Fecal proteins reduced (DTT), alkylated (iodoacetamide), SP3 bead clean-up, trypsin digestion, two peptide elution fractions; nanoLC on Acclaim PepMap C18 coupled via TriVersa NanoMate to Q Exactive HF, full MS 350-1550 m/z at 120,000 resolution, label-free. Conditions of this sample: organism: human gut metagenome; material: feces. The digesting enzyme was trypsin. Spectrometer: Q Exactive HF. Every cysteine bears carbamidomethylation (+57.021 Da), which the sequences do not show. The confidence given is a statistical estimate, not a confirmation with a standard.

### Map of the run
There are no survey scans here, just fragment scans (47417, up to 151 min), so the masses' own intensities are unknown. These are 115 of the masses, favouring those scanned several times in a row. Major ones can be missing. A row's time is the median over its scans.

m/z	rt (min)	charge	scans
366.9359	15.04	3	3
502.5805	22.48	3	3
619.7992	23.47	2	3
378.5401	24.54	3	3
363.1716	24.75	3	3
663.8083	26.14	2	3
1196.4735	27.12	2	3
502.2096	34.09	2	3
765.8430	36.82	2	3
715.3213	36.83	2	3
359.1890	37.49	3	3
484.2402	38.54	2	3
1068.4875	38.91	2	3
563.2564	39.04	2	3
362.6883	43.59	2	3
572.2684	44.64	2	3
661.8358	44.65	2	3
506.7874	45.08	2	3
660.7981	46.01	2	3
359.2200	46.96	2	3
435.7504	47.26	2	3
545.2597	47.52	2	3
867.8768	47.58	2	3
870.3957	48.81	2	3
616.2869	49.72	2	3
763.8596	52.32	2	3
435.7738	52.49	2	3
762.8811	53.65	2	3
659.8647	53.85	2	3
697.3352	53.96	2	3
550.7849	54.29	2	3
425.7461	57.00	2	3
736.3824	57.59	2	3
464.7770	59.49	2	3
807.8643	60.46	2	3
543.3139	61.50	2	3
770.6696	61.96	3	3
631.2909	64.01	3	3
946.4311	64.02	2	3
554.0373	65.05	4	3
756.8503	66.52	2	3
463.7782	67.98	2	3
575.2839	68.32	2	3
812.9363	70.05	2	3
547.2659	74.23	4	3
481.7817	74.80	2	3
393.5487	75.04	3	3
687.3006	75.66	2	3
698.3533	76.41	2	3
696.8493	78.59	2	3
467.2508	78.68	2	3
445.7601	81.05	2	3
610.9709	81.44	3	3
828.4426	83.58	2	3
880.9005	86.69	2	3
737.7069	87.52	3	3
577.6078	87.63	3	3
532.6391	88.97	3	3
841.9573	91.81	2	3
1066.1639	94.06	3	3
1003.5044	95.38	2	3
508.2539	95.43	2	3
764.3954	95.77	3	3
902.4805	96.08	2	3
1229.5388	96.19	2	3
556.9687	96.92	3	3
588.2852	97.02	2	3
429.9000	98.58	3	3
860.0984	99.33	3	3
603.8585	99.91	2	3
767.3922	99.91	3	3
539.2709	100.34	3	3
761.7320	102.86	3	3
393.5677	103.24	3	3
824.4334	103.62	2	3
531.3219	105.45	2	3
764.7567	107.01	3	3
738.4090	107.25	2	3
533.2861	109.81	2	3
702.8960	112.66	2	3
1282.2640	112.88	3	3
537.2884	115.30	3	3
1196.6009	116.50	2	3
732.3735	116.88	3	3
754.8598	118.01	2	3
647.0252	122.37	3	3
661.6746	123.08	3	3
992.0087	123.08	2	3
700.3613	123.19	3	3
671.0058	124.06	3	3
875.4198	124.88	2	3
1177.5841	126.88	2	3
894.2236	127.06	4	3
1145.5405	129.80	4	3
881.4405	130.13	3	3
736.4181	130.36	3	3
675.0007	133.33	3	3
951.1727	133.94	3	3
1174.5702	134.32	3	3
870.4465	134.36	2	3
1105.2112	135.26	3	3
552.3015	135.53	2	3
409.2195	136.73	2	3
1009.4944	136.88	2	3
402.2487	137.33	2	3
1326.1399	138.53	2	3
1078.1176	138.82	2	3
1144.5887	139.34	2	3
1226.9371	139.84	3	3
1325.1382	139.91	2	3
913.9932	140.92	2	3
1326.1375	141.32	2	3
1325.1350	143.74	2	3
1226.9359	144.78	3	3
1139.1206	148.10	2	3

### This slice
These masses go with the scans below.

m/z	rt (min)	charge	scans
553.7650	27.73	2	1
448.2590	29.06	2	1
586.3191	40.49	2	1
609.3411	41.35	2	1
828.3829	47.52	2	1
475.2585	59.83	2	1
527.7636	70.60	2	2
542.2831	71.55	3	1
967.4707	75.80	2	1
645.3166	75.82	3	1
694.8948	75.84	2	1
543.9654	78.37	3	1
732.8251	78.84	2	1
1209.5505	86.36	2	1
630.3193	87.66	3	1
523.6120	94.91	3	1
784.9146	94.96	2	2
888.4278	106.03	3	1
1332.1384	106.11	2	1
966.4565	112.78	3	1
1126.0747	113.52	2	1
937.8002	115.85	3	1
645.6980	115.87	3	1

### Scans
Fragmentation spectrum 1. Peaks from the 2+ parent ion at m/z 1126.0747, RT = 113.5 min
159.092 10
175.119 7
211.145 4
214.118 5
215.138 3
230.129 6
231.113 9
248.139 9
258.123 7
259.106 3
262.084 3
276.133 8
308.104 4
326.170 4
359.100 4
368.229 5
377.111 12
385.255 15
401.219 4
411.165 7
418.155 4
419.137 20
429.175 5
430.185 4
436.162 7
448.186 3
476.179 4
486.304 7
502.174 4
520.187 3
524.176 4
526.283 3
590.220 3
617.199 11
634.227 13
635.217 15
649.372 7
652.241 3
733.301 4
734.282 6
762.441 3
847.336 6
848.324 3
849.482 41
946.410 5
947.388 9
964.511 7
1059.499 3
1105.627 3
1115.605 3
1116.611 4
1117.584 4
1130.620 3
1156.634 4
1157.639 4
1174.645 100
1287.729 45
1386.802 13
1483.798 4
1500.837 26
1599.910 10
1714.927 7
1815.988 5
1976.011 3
Marked peaks:
| m/z | ion |
|---|---|
| 175.119 | y1 |
| 385.255 | y3 |
| 486.304 | y4 |
| 649.372 | y5 |
| 762.441 | y6 |
| 849.482 | y7 |
| 964.511 | y8 |
| 1174.645 | y10 |
| 1287.729 | y11 |
| 1386.802 | y12 |
| 1500.837 | y13 |
| 1599.910 | y14 |
| 1714.927 | y15 |
| 1815.988 | y16 |
| 1976.011 | y17 |
| 276.133 | b2 |
| 436.162 | b3 |
| 652.241 | b5 |
| 368.229 | y3-NH3 |
| 1156.634 | y10-H2O |
| 1157.639 | y10-NH3 |
| 1483.798 | y13-NH3 |
| 258.123 | b2-H2O |
| 259.106 | b2-NH3 |
| 418.155 | b3-H2O |
| 419.137 | b3-NH3 |
| 520.187 | b4-NH3 |
| 634.227 | b5-H2O |
| 635.217 | b5-NH3 |
| 733.301 | b6-H2O |
| 734.282 | b6-NH3 |
| 847.336 | b7-H2O |
| 848.324 | b7-NH3 |
| 946.410 | b8-H2O |
| 947.388 | b8-NH3 |
| 1059.499 | b9-H2O |
| 248.139 | a2 |
| 211.145 | LP internal |
| 214.118 | VN internal |
| 262.084 | CT internal |
| 308.104 | FC internal |
| 326.170 | PID internal |
| 359.100 | CTD-H2O internal |
| 377.111 | CTD internal |
| 476.179 | CTDV internal |
| 524.176 | FCTD internal |
| 526.283 | PIDSI internal |
Rank 1: QFCTDVNVLPIDSIYTPIR - 0.99

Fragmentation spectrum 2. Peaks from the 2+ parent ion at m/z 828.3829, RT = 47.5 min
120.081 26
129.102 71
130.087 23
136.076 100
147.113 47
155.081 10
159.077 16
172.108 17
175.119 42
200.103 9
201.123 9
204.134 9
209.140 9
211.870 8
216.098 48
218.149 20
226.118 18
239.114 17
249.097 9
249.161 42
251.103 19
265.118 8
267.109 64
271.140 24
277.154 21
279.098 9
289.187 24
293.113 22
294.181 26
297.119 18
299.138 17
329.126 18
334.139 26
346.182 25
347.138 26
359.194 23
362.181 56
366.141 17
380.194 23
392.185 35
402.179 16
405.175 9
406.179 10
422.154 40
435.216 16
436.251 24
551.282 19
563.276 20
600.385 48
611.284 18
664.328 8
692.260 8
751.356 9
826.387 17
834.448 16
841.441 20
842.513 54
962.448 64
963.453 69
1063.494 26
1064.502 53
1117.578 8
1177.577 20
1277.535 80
Marked peaks:
| m/z | ion |
|---|---|
| 147.113 | y1 |
| 435.216 | y5 |
| 563.276 | y7 |
| 664.328 | y8 |
| 751.356 | y9 |
| 962.448 | y11 |
| 1063.494 | y12 |
| 159.077 | b2 |
| 216.098 | b3 |
| 347.138 | b4 |
| 129.102 | y1-H2O |
| 130.087 | y1-NH3 |
| 329.126 | b4-H2O |
| 963.453 | y11 isotope |
| 1064.502 | y12 isotope |
Rank 1: SAGMMITPNSTGAGGSSK selected as M+2 - 0.99

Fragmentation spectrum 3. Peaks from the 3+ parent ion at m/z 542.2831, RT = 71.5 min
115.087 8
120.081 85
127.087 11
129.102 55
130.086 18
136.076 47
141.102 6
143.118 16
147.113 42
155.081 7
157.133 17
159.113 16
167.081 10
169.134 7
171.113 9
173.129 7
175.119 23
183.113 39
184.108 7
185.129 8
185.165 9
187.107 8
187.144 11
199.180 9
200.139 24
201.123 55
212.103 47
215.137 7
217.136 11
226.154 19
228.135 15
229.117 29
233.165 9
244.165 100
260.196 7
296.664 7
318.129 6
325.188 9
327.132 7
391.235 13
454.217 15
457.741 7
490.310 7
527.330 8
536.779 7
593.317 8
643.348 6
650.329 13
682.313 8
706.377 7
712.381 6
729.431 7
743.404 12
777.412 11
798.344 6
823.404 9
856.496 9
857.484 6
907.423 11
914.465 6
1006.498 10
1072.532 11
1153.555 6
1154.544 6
Marked peaks:
| m/z | ion |
|---|---|
| 147.113 | y1 |
| 244.165 | y2 |
| 391.235 | y3 |
| 490.310 | y4 |
| 706.377 | y6 |
| 777.412 | y7 |
| 914.465 | y8 |
| 457.741 | y8(2+) |
| 1072.532 | y10 |
| 536.779 | y10(2+) |
| 593.317 | y11(2+) |
| 650.329 | y12(2+) |
| 229.117 | b2 |
| 129.102 | y1-H2O |
| 130.086 | y1-NH3 |
| 226.154 | y2-H2O |
| 201.123 | a2 |
| 143.118 | IG-CO internal |
| 171.113 | IG internal |
| 184.108 | PN-CO internal |
| 200.139 | NI-CO internal |
| 212.103 | PN internal |
| 228.135 | NI internal |
| 325.188 | PNI internal |
| 327.132 | DPN internal |
| 120.081 | immonium F |
Rank 1: LDPNIGTHATDVFPK - 0.99

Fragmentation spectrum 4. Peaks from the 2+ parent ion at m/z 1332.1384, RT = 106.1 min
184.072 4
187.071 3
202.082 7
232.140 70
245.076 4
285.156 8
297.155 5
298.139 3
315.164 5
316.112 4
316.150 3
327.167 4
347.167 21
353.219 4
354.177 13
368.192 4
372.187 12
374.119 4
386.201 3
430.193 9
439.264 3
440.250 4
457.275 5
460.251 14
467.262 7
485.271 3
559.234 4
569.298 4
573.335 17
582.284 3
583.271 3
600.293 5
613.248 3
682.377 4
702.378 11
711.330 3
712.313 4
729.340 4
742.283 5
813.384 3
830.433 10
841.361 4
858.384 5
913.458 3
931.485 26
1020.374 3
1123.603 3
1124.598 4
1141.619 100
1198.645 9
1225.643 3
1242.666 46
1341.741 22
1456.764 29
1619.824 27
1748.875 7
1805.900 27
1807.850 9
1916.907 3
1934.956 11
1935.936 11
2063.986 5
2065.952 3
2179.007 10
Marked peaks:
| m/z | ion |
|---|---|
| 232.140 | y2 |
| 347.167 | y3 |
| 460.251 | y4 |
| 573.335 | y5 |
| 702.378 | y6 |
| 830.433 | y7 |
| 931.485 | y8 |
| 1141.619 | y10 |
| 1242.666 | y11 |
| 1341.741 | y12 |
| 1456.764 | y13 |
| 1619.824 | y14 |
| 1748.875 | y15 |
| 1805.900 | y16 |
| 2063.986 | y18 |
| 2179.007 | y19 |
| 285.156 | b3 |
| 372.187 | b4 |
| 485.271 | b5 |
| 600.293 | b6 |
| 729.340 | b7 |
| 858.384 | b8 |
| 1123.603 | y10-H2O |
| 1124.598 | y10-NH3 |
| 1225.643 | y11-NH3 |
| 1916.907 | y17-H2O |
| 354.177 | b4-H2O |
| 467.262 | b5-H2O |
| 582.284 | b6-H2O |
| 583.271 | b6-NH3 |
| 711.330 | b7-H2O |
| 712.313 | b7-NH3 |
| 841.361 | b8-NH3 |
| 457.275 | a5 |
| 184.072 | NS-H2O internal |
| 187.071 | EG internal |
| 202.082 | NS internal |
| 245.076 | DE internal |
| 297.155 | NSL-H2O internal |
| 298.139 | SLD-H2O internal |
| 315.164 | NSL internal |
| 316.112 | EEG internal |
| 316.150 | SLD internal |
| 374.119 | DEE internal |
| 430.193 | NSLD internal |
| 440.250 | PITQ internal |
| 682.377 | PITQEI internal |
Rank 1: AVNSLDEEGEYDVTPITQEIIDGR - 0.99

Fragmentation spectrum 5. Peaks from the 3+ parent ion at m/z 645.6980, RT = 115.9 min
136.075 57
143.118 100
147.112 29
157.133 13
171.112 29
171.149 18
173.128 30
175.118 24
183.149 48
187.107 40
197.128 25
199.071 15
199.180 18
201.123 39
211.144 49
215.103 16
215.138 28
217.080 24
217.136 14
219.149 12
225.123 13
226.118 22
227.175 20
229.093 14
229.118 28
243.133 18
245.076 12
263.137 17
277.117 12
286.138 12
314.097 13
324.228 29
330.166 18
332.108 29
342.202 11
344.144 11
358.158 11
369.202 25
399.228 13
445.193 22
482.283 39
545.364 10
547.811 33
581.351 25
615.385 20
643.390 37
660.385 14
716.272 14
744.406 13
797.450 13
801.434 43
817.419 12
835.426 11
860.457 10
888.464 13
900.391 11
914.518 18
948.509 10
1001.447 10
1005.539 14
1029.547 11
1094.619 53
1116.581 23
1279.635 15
Marked peaks:
| m/z | ion |
|---|---|
| 147.112 | y1 |
| 545.364 | y5 |
| 660.385 | y6 |
| 797.450 | y7 |
| 399.228 | y7(2+) |
| 1094.619 | y10 |
| 547.811 | y10(2+) |
| 171.112 | b2 |
| 286.138 | b3 |
| 143.118 | a2 |
| 314.097 | DTD-H2O internal |
| 324.228 | LLP internal |
| 330.166 | IDT internal |
| 332.108 | DTD internal |
| 342.202 | DLL internal |
| 445.193 | IDTD internal |
Rank 1: GIDTDLLLPSIHDALTIK - 0.90
Another precursor seems to contribute: VTPLLMYSDLGYVIHGR, 3+, precursor 645.34. Ions: y1 175.118, b2 201.123, y4 482.283, y5 581.351, y7 801.434, y8 914.518, y9 1029.547, y10 1116.581, y11 1279.635

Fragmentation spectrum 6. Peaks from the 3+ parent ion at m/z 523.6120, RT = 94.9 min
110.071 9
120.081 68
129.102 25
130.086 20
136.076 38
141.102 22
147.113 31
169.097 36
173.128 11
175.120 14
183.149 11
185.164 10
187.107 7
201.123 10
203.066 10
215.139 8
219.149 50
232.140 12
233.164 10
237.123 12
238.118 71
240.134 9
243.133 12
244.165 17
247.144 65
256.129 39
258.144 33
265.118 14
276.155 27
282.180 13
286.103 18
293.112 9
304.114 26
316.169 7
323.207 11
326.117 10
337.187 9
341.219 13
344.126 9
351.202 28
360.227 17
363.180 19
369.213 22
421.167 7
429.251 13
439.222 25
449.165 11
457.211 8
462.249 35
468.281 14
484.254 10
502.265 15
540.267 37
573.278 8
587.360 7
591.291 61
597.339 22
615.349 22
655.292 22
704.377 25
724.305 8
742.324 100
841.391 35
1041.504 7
Marked peaks:
| m/z | ion |
|---|---|
| 147.113 | y1 |
| 276.155 | y2 |
| 439.222 | y3 |
| 540.267 | y4 |
| 655.292 | y5 |
| 742.324 | y6 |
| 841.391 | y7 |
| 1041.504 | y9 |
| 247.144 | b2 |
| 360.227 | b3 |
| 615.349 | b6 |
| 129.102 | y1-H2O |
| 130.086 | y1-NH3 |
| 258.144 | y2-H2O |
| 597.339 | b6-H2O |
| 219.149 | a2 |
| 141.102 | PA-CO internal |
| 169.097 | PA internal |
| 173.128 | SL-CO internal |
| 187.107 | VS internal |
| 201.123 | SL internal |
| 203.066 | SD internal |
| 237.123 | TY-CO internal |
| 238.118 | PAS-H2O internal |
| 256.129 | PAS internal |
| 265.118 | TY internal |
| 282.180 | IPA internal |
| 286.103 | SDT-H2O internal |
| 293.112 | YE internal |
| 304.114 | SDT internal |
| 369.213 | IPAS internal |
| 429.251 | FIPA internal |
| 468.281 | PASLV internal |
| 120.081 | immonium F |
| 136.076 | immonium Y |
Rank 1: VFIPASLVSDTYEK - 0.99

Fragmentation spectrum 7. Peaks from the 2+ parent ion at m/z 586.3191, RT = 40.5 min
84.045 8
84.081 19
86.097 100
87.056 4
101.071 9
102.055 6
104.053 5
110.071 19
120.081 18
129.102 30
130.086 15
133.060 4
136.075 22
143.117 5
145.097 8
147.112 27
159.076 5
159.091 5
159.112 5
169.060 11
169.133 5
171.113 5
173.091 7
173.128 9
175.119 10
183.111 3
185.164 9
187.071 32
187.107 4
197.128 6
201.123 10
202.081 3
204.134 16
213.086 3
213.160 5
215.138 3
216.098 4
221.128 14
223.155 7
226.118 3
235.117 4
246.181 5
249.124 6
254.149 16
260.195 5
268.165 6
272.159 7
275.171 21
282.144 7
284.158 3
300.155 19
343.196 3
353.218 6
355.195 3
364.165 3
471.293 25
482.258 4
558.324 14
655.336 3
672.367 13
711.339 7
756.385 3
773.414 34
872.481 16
Marked peaks:
| m/z | ion |
|---|---|
| 147.112 | y1 |
| 204.134 | y2 |
| 275.171 | y3 |
| 471.293 | y5 |
| 558.324 | y6 |
| 672.367 | y7 |
| 773.414 | y8 |
| 872.481 | y9 |
| 187.071 | b2 |
| 300.155 | b3 |
| 129.102 | y1-H2O |
| 130.086 | y1-NH3 |
| 187.107 | y2-NH3 |
| 655.336 | y7-NH3 |
| 756.385 | y8-NH3 |
| 169.060 | b2-H2O |
| 282.144 | b3-H2O |
| 482.258 | b5-H2O |
| 102.055 | a1 |
| 159.076 | a2 |
| 272.159 | a3 |
| 143.117 | GI-CO internal |
| 169.133 | PV-CO internal |
| 171.113 | GI internal |
| 173.128 | VT-CO internal |
| 183.111 | VT-H2O internal |
| 185.164 | IV-CO internal |
| 197.128 | PV internal |
| 201.123 | VT internal |
| 202.081 | NS internal |
| 213.160 | IV internal |
| 216.098 | TN internal |
| 268.165 | PVA internal |
| 284.158 | SPV internal |
| 355.195 | SPVA internal |
| 84.045 | immonium E-H2O |
| 84.081 | immonium K-NH3 |
| 86.097 | immonium L/I |
| 87.056 | immonium N |
Rank 1: EGIVTNSPVAGK - 0.99

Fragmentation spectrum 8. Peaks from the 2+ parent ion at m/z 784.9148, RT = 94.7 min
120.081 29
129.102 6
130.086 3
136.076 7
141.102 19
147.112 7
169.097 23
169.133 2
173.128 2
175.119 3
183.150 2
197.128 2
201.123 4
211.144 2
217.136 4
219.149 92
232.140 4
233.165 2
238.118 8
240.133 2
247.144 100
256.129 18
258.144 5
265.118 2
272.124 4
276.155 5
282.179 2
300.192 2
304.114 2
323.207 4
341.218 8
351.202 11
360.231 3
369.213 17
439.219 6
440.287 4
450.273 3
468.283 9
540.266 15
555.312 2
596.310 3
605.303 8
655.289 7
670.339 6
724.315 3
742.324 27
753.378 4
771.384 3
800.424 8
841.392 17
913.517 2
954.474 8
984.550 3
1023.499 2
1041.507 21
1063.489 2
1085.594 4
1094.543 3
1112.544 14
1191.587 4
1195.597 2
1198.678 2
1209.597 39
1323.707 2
The same neutral mass as scan 6, in a different charge state and at about the same time. Recurring here: scan 6's y1, y2, y3, y4, y5, y6, y7 and y9.
Marked peaks:
| m/z | ion |
|---|---|
| 147.112 | y1 |
| 276.155 | y2 |
| 439.219 | y3 |
| 540.266 | y4 |
| 655.289 | y5 |
| 742.324 | y6 |
| 841.392 | y7 |
| 954.474 | y8 |
| 1041.507 | y9 |
| 1112.544 | y10 |
| 1209.597 | y11 |
| 605.303 | y11(2+) |
| 247.144 | b2 |
| 360.231 | b3 |
| 129.102 | y1-H2O |
| 130.086 | y1-NH3 |
| 258.144 | y2-H2O |
| 724.315 | y6-H2O |
| 1023.499 | y9-H2O |
| 1094.543 | y10-H2O |
| 1191.587 | y11-H2O |
| 219.149 | a2 |
| 141.102 | PA-CO internal |
| 169.097 | PA internal |
| 173.128 | SL-CO internal |
| 183.150 | IP-CO internal |
| 201.123 | SL internal |
| 211.144 | IP internal |
| 238.118 | PAS-H2O internal |
| 256.129 | PAS internal |
| 265.118 | TY internal |
| 282.179 | IPA internal |
| 300.192 | SLV internal |
| 304.114 | SDT internal |
| 369.213 | IPAS internal |
| 468.283 | PASLV internal |
| 555.312 | PASLVS internal |
| 120.081 | immonium F |
| 136.076 | immonium Y |
Rank 1: VFIPASLVSDTYEK - 0.99

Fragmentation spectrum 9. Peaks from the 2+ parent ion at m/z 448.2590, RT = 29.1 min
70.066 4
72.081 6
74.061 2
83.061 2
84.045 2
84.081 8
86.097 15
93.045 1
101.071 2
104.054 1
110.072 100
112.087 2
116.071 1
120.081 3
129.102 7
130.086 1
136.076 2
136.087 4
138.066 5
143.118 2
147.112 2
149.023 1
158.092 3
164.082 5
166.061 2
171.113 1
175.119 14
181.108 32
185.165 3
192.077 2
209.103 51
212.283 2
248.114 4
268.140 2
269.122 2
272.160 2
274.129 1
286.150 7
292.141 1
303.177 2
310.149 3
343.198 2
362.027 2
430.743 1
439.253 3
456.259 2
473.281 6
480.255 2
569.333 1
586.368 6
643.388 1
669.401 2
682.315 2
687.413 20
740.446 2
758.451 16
Marked peaks:
| m/z | ion |
|---|---|
| 175.119 | y1 |
| 303.177 | y2 |
| 473.281 | y4 |
| 586.368 | y5 |
| 687.413 | y6 |
| 758.451 | y7 |
| 209.103 | b2 |
| 310.149 | b3 |
| 480.255 | b5 |
| 158.092 | y1-NH3 |
| 286.150 | y2-NH3 |
| 456.259 | y4-NH3 |
| 669.401 | y6-H2O |
| 740.446 | y7-H2O |
| 292.141 | b3-H2O |
| 181.108 | a2 |
| 439.253 | precursor-H2O(2+) |
| 143.118 | LG-CO internal |
| 171.113 | LG internal |
| 272.160 | TLG internal |
| 343.198 | ATLG internal |
| 74.061 | immonium T |
| 84.045 | immonium Q-NH3 |
| 86.097 | immonium L/I |
| 101.071 | immonium Q |
| 110.072 | immonium H |
| 112.087 | immonium R-NH3 |
Rank 1: HATLGIQR - 0.99

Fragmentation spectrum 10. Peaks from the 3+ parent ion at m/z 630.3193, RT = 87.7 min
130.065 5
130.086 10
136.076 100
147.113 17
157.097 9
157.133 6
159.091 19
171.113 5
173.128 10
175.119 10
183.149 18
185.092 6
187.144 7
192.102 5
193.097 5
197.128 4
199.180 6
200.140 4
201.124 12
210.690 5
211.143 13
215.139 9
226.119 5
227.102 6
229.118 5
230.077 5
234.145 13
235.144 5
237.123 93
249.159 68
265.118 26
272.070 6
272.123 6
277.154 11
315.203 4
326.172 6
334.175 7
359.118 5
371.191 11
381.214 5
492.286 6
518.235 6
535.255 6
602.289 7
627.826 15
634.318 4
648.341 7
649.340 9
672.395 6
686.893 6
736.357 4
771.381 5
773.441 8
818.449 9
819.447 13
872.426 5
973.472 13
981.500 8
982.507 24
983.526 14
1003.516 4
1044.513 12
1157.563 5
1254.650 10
Marked peaks:
| m/z | ion |
|---|---|
| 147.113 | y1 |
| 234.145 | y2 |
| 634.318 | y5 |
| 771.381 | y6 |
| 872.426 | y7 |
| 973.472 | y8 |
| 1044.513 | y9 |
| 1254.650 | y11 |
| 627.826 | y11(2+) |
| 265.118 | b2 |
| 130.086 | y1-NH3 |
| 315.203 | y3-H2O |
| 237.123 | a2 |
| 157.097 | VG internal |
| 183.149 | PL-CO internal |
| 211.143 | PL internal |
| 272.123 | GVD internal |
| 326.172 | DPL internal |
| 371.191 | VGVD internal |
| 136.076 | immonium Y |
| 159.091 | immonium W |
Rank 1: TYVGVDPLATTHDWVSK - 0.99

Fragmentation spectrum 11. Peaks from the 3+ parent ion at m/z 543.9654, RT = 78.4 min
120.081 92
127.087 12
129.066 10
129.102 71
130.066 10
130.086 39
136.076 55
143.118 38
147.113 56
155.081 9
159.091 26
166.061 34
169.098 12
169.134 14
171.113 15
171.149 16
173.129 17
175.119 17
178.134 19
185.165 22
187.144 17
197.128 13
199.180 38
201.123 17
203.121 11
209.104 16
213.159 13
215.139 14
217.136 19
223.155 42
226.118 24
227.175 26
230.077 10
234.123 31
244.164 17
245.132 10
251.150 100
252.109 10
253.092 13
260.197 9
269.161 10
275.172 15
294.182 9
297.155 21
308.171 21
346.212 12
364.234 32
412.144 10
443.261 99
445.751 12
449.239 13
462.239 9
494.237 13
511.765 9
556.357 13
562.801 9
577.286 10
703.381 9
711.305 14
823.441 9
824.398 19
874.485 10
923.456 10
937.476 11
Marked peaks:
| m/z | ion |
|---|---|
| 147.113 | y1 |
| 275.172 | y3 |
| 346.212 | y4 |
| 443.261 | y5 |
| 923.456 | y9 |
| 511.765 | y10(2+) |
| 577.286 | y11(2+) |
| 251.150 | b2 |
| 364.234 | b3 |
| 937.476 | b8 |
| 129.102 | y1-H2O |
| 130.086 | y1-NH3 |
| 201.123 | y2-NH3 |
| 223.155 | a2 |
| 226.118 | PAG internal |
| 297.155 | PAGA internal |
Rank 1: LHLLMVDDHIPAGAK - 0.99

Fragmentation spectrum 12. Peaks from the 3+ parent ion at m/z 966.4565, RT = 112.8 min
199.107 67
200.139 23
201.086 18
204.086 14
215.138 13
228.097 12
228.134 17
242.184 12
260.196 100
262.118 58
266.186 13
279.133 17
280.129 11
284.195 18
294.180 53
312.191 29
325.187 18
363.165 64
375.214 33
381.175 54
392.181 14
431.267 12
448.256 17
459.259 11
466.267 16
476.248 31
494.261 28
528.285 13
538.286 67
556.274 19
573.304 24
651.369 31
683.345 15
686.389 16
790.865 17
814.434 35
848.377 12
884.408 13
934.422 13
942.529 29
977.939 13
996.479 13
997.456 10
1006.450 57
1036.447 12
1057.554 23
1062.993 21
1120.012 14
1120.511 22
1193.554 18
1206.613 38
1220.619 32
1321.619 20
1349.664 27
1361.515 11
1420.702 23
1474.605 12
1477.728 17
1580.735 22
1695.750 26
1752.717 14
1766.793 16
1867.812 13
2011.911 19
Marked peaks:
| m/z | ion |
|---|---|
| 260.196 | y2 |
| 538.286 | y4 |
| 651.369 | y5 |
| 814.434 | y6 |
| 942.529 | y7 |
| 1057.554 | y8 |
| 1220.619 | y9 |
| 1349.664 | y10 |
| 1420.702 | y11 |
| 1580.735 | y12 |
| 790.865 | y12(2+) |
| 1695.750 | y13 |
| 848.377 | y13(2+) |
| 1766.793 | y14 |
| 934.422 | y15(2+) |
| 977.939 | y16(2+) |
| 1006.450 | y17(2+) |
| 1062.993 | y18(2+) |
| 1120.012 | y19(2+) |
| 1193.554 | y20(2+) |
| 201.086 | b2 |
| 242.184 | y2-H2O |
| 280.129 | b3-H2O |
| 381.175 | b4-H2O |
| 494.261 | b5-H2O |
| 199.107 | PT internal |
| 200.139 | NI-CO internal |
| 215.138 | TI internal |
| 228.134 | NI internal |
| 262.118 | FN internal |
| 294.180 | PTI-H2O internal |
| 312.191 | PTI internal |
| 392.181 | IYD internal |
| 459.259 | PTIF internal |
| 476.248 | TIFN internal |
| 573.304 | PTIFN internal |
| 686.389 | PTIFNI internal |
| 1120.511 | y19(2+) isotope |
Rank 1: EAPTIFNIGSTADCAEYDKYIYDLK - 0.99

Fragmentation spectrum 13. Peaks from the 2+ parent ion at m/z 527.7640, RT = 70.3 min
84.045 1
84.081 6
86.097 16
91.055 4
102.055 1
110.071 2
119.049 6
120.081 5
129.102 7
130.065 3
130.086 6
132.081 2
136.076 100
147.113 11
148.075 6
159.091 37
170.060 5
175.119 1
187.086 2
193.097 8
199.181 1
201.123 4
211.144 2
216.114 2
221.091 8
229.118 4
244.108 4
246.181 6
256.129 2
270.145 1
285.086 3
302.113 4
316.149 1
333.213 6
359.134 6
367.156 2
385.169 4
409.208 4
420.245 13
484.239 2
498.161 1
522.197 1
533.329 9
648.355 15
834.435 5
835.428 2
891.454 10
Marked peaks:
| m/z | ion |
|---|---|
| 147.113 | y1 |
| 246.181 | y2 |
| 333.213 | y3 |
| 420.245 | y4 |
| 533.329 | y5 |
| 648.355 | y6 |
| 834.435 | y7 |
| 891.454 | y8 |
| 221.091 | b2 |
| 522.197 | b4 |
| 129.102 | y1-H2O |
| 130.086 | y1-NH3 |
| 409.208 | y7-NH3(2+) |
| 193.097 | a2 |
| 201.123 | IS internal |
| 216.114 | GW-CO internal |
| 229.118 | DI internal |
| 244.108 | GW internal |
| 302.113 | WD internal |
| 316.149 | DIS internal |
| 359.134 | GWD internal |
| 84.081 | immonium K-NH3 |
| 86.097 | immonium L/I |
| 136.076 | immonium Y |
| 159.091 | immonium W |
Rank 1: YGWDISSVK - 0.99

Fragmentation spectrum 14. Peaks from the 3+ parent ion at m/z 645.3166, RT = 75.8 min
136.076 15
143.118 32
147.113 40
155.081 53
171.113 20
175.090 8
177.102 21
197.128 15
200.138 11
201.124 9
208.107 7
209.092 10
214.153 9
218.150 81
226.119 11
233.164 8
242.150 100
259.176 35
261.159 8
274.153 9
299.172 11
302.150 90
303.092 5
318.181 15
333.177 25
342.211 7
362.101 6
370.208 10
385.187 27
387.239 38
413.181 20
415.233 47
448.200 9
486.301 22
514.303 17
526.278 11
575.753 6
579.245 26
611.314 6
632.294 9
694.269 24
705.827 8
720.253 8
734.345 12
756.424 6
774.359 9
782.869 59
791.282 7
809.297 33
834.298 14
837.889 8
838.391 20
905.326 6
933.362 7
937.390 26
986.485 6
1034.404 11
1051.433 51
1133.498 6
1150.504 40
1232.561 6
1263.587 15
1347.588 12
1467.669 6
Marked peaks:
| m/z | ion |
|---|---|
| 147.113 | y1 |
| 218.150 | y2 |
| 333.177 | y3 |
| 448.200 | y4 |
| 579.245 | y5 |
| 694.269 | y6 |
| 809.297 | y7 |
| 937.390 | y8 |
| 1051.433 | y9 |
| 1150.504 | y10 |
| 575.753 | y10(2+) |
| 1263.587 | y11 |
| 632.294 | y11(2+) |
| 705.827 | y12(2+) |
| 1467.669 | y13 |
| 734.345 | y13(2+) |
| 782.869 | y14(2+) |
| 242.150 | b3 |
| 370.208 | b4 |
| 200.138 | y2-H2O |
| 201.124 | y2-NH3 |
| 791.282 | y7-H2O |
| 1034.404 | y9-NH3 |
| 774.359 | y14-NH3(2+) |
| 837.889 | y15-H2O(2+) |
| 838.391 | y15-NH3(2+) |
| 214.153 | a3 |
| 342.211 | a4 |
| 143.118 | GL-CO internal |
| 155.081 | PG internal |
| 171.113 | GL internal |
| 226.119 | QP internal |
| 233.164 | FL-CO internal |
| 261.159 | FL internal |
| 299.172 | GLQ internal |
| 302.150 | PGF internal |
| 318.181 | GFL internal |
| 362.101 | DDM internal |
| 415.233 | PGFL internal |
| 514.303 | PGFLV internal |
Rank 1: AGLQPGFLVNKDDMDDAK - 0.99

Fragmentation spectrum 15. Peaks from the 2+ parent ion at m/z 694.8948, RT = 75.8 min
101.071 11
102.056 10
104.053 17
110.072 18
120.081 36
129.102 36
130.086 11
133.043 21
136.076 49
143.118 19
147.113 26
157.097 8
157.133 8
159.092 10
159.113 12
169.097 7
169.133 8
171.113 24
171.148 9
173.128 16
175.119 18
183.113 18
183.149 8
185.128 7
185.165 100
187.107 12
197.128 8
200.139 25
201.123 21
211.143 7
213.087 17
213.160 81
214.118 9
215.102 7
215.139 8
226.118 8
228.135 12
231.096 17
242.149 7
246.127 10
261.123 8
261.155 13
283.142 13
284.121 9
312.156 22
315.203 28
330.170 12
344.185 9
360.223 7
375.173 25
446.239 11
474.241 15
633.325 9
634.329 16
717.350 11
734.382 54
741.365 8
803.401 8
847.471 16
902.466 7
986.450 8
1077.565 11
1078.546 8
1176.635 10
Marked peaks:
| m/z | ion |
|---|---|
| 147.113 | y1 |
| 261.155 | y2 |
| 360.223 | y3 |
| 734.382 | y6 |
| 847.471 | y7 |
| 1077.565 | y9 |
| 1176.635 | y10 |
| 213.160 | b2 |
| 129.102 | y1-H2O |
| 130.086 | y1-NH3 |
| 717.350 | y6-NH3 |
| 185.165 | a2 |
| 102.056 | immonium E |
| 136.076 | immonium Y |
Rank 1: IVVTELPYNVNK - 0.99

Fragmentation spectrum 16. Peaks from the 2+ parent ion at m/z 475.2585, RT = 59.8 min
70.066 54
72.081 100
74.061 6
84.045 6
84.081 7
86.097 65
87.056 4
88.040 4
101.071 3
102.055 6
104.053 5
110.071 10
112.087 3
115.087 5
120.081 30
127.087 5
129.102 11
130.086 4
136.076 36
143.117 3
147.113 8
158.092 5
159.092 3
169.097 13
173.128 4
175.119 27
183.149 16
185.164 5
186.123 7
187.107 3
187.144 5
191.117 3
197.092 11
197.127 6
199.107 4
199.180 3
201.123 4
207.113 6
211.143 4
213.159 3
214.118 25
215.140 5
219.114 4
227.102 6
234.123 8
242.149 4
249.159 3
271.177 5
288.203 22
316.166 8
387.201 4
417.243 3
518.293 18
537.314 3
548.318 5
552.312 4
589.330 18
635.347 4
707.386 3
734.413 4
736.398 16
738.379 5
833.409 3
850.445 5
Marked peaks:
| m/z | ion |
|---|---|
| 175.119 | y1 |
| 288.203 | y2 |
| 417.243 | y3 |
| 518.293 | y4 |
| 589.330 | y5 |
| 736.398 | y6 |
| 850.445 | y7 |
| 214.118 | b2 |
| 158.092 | y1-NH3 |
| 271.177 | y2-NH3 |
| 833.409 | y7-NH3 |
| 197.092 | b2-NH3 |
| 186.123 | a2 |
| 191.117 | FA-CO internal |
| 219.114 | FA internal |
| 72.081 | immonium V |
| 74.061 | immonium T |
| 84.045 | immonium E-H2O |
| 86.097 | immonium L/I |
| 87.056 | immonium N |
| 102.055 | immonium E |
| 112.087 | immonium R-NH3 |
| 120.081 | immonium F |
Rank 1: VNFATELR - 0.99

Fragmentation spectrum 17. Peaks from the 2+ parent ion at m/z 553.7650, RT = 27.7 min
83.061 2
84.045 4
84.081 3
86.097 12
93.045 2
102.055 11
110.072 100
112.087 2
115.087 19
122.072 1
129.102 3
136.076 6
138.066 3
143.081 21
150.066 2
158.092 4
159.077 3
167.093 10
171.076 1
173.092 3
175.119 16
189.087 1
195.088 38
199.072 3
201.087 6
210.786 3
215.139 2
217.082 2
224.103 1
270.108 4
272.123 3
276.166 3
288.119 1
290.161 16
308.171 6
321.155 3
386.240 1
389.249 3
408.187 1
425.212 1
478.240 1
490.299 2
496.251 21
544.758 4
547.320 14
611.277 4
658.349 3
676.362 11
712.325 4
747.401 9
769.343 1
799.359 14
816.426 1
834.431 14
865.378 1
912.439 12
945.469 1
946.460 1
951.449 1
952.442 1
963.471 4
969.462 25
Marked peaks:
| m/z | ion |
|---|---|
| 175.119 | y1 |
| 425.212 | y3 |
| 712.325 | y6 |
| 799.359 | y7 |
| 912.439 | y8 |
| 969.462 | y9 |
| 195.088 | b2 |
| 308.171 | b3 |
| 496.251 | b5 |
| 611.277 | b6 |
| 769.343 | b8 |
| 158.092 | y1-NH3 |
| 321.155 | y2-NH3 |
| 408.187 | y3-NH3 |
| 951.449 | y9-H2O |
| 952.442 | y9-NH3 |
| 290.161 | b3-H2O |
| 478.240 | b5-H2O |
| 167.093 | a2 |
| 544.758 | precursor-H2O(2+) |
| 159.077 | AS internal |
| 171.076 | ST-H2O internal |
| 189.087 | ST internal |
| 199.072 | TD-H2O internal |
| 217.082 | TD internal |
| 270.108 | TDA-H2O internal |
| 288.119 | TDA internal |
| 86.097 | immonium L/I |
| 110.072 | immonium H |
| 112.087 | immonium R-NH3 |
| 136.076 | immonium Y |
Rank 1: HGLSTDASYR - 0.99

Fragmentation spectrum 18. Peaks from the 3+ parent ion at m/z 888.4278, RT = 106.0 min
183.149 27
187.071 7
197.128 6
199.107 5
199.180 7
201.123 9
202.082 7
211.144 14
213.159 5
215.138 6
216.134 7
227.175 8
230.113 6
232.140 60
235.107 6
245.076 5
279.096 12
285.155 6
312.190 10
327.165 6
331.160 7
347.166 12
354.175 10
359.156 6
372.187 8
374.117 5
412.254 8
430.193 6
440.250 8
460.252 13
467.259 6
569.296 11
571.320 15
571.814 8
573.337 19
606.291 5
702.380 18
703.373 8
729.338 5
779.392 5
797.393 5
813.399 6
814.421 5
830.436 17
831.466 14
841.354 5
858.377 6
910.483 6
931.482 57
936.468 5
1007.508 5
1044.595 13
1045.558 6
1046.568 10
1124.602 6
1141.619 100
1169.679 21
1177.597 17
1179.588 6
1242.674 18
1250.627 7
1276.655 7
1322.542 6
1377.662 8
The same neutral mass as scan 4, at another charge and at about the same time. Recurring here: scan 4's y3, y4, y5, y6, y7, y8, y10 and y11.
Marked peaks:
| m/z | ion |
|---|---|
| 232.140 | y2 |
| 347.166 | y3 |
| 460.252 | y4 |
| 573.337 | y5 |
| 702.380 | y6 |
| 830.436 | y7 |
| 931.482 | y8 |
| 1141.619 | y10 |
| 571.320 | y10(2+) |
| 1242.674 | y11 |
| 285.155 | b3 |
| 372.187 | b4 |
| 729.338 | b7 |
| 858.377 | b8 |
| 1322.542 | b12 |
| 813.399 | y7-NH3 |
| 1124.602 | y10-NH3 |
| 354.175 | b4-H2O |
| 467.259 | b5-H2O |
| 841.354 | b8-NH3 |
| 183.149 | PI-CO internal |
| 187.071 | EG internal |
| 197.128 | IT-H2O internal |
| 199.107 | TP internal |
| 199.180 | II-CO internal |
| 201.123 | SL internal |
| 202.082 | NS internal |
| 211.144 | PI internal |
| 215.138 | IT internal |
| 227.175 | II internal |
| 230.113 | TQ internal |
| 245.076 | DE internal |
| 279.096 | YD internal |
| 312.190 | TPI internal |
| 359.156 | TQE internal |
| 374.117 | DEE internal |
| 430.193 | NSLD internal |
| 440.250 | PITQ internal |
| 569.296 | PITQE internal |
Rank 1: AVNSLDEEGEYDVTPITQEIIDGR - 0.99

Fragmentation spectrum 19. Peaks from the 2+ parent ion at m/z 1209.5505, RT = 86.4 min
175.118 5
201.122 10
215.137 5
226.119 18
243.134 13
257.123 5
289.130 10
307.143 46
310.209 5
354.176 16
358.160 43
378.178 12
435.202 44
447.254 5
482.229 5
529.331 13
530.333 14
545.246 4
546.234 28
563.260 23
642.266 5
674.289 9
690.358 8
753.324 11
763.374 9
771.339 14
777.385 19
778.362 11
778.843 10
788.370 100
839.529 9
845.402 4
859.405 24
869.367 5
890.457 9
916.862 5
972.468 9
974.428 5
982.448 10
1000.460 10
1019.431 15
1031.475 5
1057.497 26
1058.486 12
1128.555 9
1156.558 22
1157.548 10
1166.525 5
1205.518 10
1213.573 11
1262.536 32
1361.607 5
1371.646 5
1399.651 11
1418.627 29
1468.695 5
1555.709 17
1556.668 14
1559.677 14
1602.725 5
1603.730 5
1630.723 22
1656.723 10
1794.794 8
Marked peaks:
| m/z | ion |
|---|---|
| 307.143 | y2 |
| 378.178 | y3 |
| 435.202 | y4 |
| 563.260 | y5 |
| 788.370 | y7 |
| 859.405 | y8 |
| 1019.431 | y9 |
| 1205.518 | y10 |
| 1262.536 | y11 |
| 1361.607 | y12 |
| 1418.627 | y13 |
| 1555.709 | y14 |
| 1656.723 | y15 |
| 974.428 | y18(2+) |
| 243.134 | b2 |
| 358.160 | b3 |
| 1000.460 | b9 |
| 1057.497 | b10 |
| 1156.558 | b11 |
| 1213.573 | b12 |
| 1399.651 | b13 |
| 1559.677 | b14 |
| 1630.723 | b15 |
| 289.130 | y2-H2O |
| 546.234 | y5-NH3 |
| 674.289 | y6-NH3 |
| 771.339 | y7-NH3 |
| 845.402 | b8-H2O |
| 982.448 | b9-H2O |
| 215.137 | a2 |
| 1602.725 | a15 |
| 201.122 | IS internal |
| 226.119 | PQ internal |
| 257.123 | QQ internal |
| 354.176 | PQQ internal |
| 642.266 | PQQGAC internal |
| 1603.730 | a15 isotope |
Rank 1: IEDISGFTHGVGWCAPQQGACK - 0.99

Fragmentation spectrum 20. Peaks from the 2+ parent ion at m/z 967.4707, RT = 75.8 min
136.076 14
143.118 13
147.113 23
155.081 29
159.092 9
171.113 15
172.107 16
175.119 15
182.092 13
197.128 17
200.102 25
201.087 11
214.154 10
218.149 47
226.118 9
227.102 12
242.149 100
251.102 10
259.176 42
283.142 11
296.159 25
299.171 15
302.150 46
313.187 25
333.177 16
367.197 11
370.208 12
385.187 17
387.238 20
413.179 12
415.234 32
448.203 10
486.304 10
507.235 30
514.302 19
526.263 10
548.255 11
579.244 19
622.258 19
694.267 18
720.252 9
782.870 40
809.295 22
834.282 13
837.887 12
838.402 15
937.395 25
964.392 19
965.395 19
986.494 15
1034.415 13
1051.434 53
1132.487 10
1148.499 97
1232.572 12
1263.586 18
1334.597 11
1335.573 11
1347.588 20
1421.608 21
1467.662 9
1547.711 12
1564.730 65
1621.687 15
Same neutral mass as scan 14, in a different charge state and at about the same time. Shared peaks include that scan's y4, y5, y6, y7, y8, y9, y11 and y14(2+).
Marked peaks:
| m/z | ion |
|---|---|
| 147.113 | y1 |
| 218.149 | y2 |
| 333.177 | y3 |
| 448.203 | y4 |
| 579.244 | y5 |
| 694.267 | y6 |
| 809.295 | y7 |
| 937.395 | y8 |
| 1051.434 | y9 |
| 1263.586 | y11 |
| 1564.730 | y14 |
| 782.870 | y14(2+) |
| 242.149 | b3 |
| 370.208 | b4 |
| 1034.415 | y9-NH3 |
| 1132.487 | y10-H2O |
| 1547.711 | y14-NH3 |
| 837.887 | y15-H2O(2+) |
| 214.154 | a3 |
| 143.118 | GL-CO internal |
| 155.081 | PG internal |
| 171.113 | GL internal |
| 226.118 | QP internal |
| 283.142 | QPG internal |
| 299.171 | GLQ internal |
| 302.150 | PGF internal |
| 415.234 | PGFL internal |
| 514.302 | PGFLV internal |
Rank 1: AGLQPGFLVNKDDMDDAK - 0.99

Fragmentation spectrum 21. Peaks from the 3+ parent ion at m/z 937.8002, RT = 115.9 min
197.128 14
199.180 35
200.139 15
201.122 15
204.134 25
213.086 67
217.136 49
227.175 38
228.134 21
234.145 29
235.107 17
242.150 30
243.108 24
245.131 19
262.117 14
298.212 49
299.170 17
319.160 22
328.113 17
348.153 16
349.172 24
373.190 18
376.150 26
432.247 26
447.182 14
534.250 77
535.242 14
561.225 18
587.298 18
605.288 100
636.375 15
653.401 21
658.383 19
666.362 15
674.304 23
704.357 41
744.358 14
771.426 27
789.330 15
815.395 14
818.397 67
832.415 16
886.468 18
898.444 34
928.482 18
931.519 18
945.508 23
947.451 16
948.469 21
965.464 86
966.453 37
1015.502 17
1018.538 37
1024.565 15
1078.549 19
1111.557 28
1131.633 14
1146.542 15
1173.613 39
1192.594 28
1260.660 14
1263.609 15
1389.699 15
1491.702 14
Marked peaks:
| m/z | ion |
|---|---|
| 234.145 | y2 |
| 349.172 | y3 |
| 534.250 | y5 |
| 605.288 | y6 |
| 704.357 | y7 |
| 818.397 | y8 |
| 965.464 | y9 |
| 1078.549 | y10 |
| 1192.594 | y11 |
| 227.175 | b2 |
| 298.212 | b3 |
| 653.401 | b6 |
| 945.508 | b8 |
| 1173.613 | b10 |
| 947.451 | y9-H2O |
| 636.375 | b6-NH3 |
| 928.482 | b8-NH3 |
| 199.180 | a2 |
| 200.139 | LN-CO internal |
| 213.086 | DP internal |
| 228.134 | LN internal |
| 235.107 | YA internal |
| 243.108 | NQ internal |
| 262.117 | FN internal |
| 299.170 | ALN internal |
| 328.113 | DPD internal |
| 376.150 | PDY internal |
Rank 1: IIALNQYELDPDYANLFNVAGQDSK - 0.99

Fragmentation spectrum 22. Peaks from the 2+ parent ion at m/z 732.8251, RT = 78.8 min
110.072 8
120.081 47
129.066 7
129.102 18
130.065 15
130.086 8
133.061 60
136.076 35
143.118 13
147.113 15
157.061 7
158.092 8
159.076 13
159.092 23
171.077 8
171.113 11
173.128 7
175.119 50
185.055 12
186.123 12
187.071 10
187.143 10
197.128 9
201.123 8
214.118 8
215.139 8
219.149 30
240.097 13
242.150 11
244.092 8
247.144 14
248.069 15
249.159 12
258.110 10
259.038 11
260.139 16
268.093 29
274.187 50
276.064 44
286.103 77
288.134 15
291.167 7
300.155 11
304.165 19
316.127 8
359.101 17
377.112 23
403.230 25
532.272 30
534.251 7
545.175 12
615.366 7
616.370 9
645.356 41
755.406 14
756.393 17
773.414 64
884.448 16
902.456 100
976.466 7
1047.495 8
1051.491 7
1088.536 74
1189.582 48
Marked peaks:
| m/z | ion |
|---|---|
| 175.119 | y1 |
| 274.187 | y2 |
| 403.230 | y3 |
| 532.272 | y4 |
| 645.356 | y5 |
| 773.414 | y6 |
| 902.456 | y7 |
| 1088.536 | y8 |
| 1189.582 | y9 |
| 276.064 | b2 |
| 377.112 | b3 |
| 158.092 | y1-NH3 |
| 755.406 | y6-H2O |
| 756.393 | y6-NH3 |
| 884.448 | y7-H2O |
| 359.101 | b3-H2O |
| 545.175 | b4-H2O |
| 248.069 | a2 |
| 240.097 | EQ-H2O internal |
| 242.150 | QL internal |
| 258.110 | EQ internal |
| 260.139 | TW-CO internal |
| 288.134 | TW internal |
| 316.127 | WE internal |
| 159.092 | immonium W |
Rank 1: DCTWEQLEEVR - 0.99

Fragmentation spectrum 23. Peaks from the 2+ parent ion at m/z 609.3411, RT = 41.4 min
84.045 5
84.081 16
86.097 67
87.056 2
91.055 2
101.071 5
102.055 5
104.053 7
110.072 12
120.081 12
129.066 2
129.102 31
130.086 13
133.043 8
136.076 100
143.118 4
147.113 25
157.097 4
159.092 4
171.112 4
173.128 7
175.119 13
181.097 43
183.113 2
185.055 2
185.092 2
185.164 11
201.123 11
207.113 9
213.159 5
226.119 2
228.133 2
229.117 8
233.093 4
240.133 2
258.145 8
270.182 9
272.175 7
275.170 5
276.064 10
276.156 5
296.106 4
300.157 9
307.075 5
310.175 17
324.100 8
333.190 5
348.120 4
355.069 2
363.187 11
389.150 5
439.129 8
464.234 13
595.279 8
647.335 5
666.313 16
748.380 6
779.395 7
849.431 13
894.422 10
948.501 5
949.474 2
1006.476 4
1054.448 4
Marked peaks:
| m/z | ion |
|---|---|
| 147.113 | y1 |
| 275.170 | y2 |
| 647.335 | y6 |
| 748.380 | y7 |
| 849.431 | y8 |
| 948.501 | y9 |
| 157.097 | b2 |
| 270.182 | b3 |
| 130.086 | y1-NH3 |
| 258.145 | y2-NH3 |
| 129.102 | a2 |
| 84.045 | immonium E-H2O |
| 84.081 | immonium K-NH3 |
| 86.097 | immonium L/I |
| 101.071 | immonium Q |
| 102.055 | immonium E |
Rank 1: VGIVTTGSEVQK - 0.99
Another precursor seems to contribute: YCDIAMTSEK, 2+, precursor 609.26. Ions: y2 276.156, b2 324.100, y3 363.187, b3 439.129, y4 464.234, y5 595.279, y6 666.313, y7 779.395, y8 894.422, y9 1054.448

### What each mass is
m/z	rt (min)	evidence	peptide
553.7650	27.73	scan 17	HGLSTDASYR
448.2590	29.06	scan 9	HATLGIQR
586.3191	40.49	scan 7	EGIVTNSPVAGK
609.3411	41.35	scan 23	VGIVTTGSEVQK
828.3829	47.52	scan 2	SAGMMITPNSTGAGGSSK selected as M+2
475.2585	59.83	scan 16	VNFATELR
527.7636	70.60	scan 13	YGWDISSVK
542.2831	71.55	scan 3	LDPNIGTHATDVFPK
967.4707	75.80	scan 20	AGLQPGFLVNKDDMDDAK
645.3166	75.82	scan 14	AGLQPGFLVNKDDMDDAK
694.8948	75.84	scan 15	IVVTELPYNVNK
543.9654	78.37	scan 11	LHLLMVDDHIPAGAK
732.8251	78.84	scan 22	DCTWEQLEEVR
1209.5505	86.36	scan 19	IEDISGFTHGVGWCAPQQGACK
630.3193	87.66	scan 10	TYVGVDPLATTHDWVSK
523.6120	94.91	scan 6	VFIPASLVSDTYEK
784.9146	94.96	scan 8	VFIPASLVSDTYEK
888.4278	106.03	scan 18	AVNSLDEEGEYDVTPITQEIIDGR
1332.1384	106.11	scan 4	AVNSLDEEGEYDVTPITQEIIDGR
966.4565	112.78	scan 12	EAPTIFNIGSTADCAEYDKYIYDLK
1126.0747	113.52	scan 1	QFCTDVNVLPIDSIYTPIR
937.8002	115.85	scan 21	IIALNQYELDPDYANLFNVAGQDSK
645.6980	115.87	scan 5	GIDTDLLLPSIHDALTIK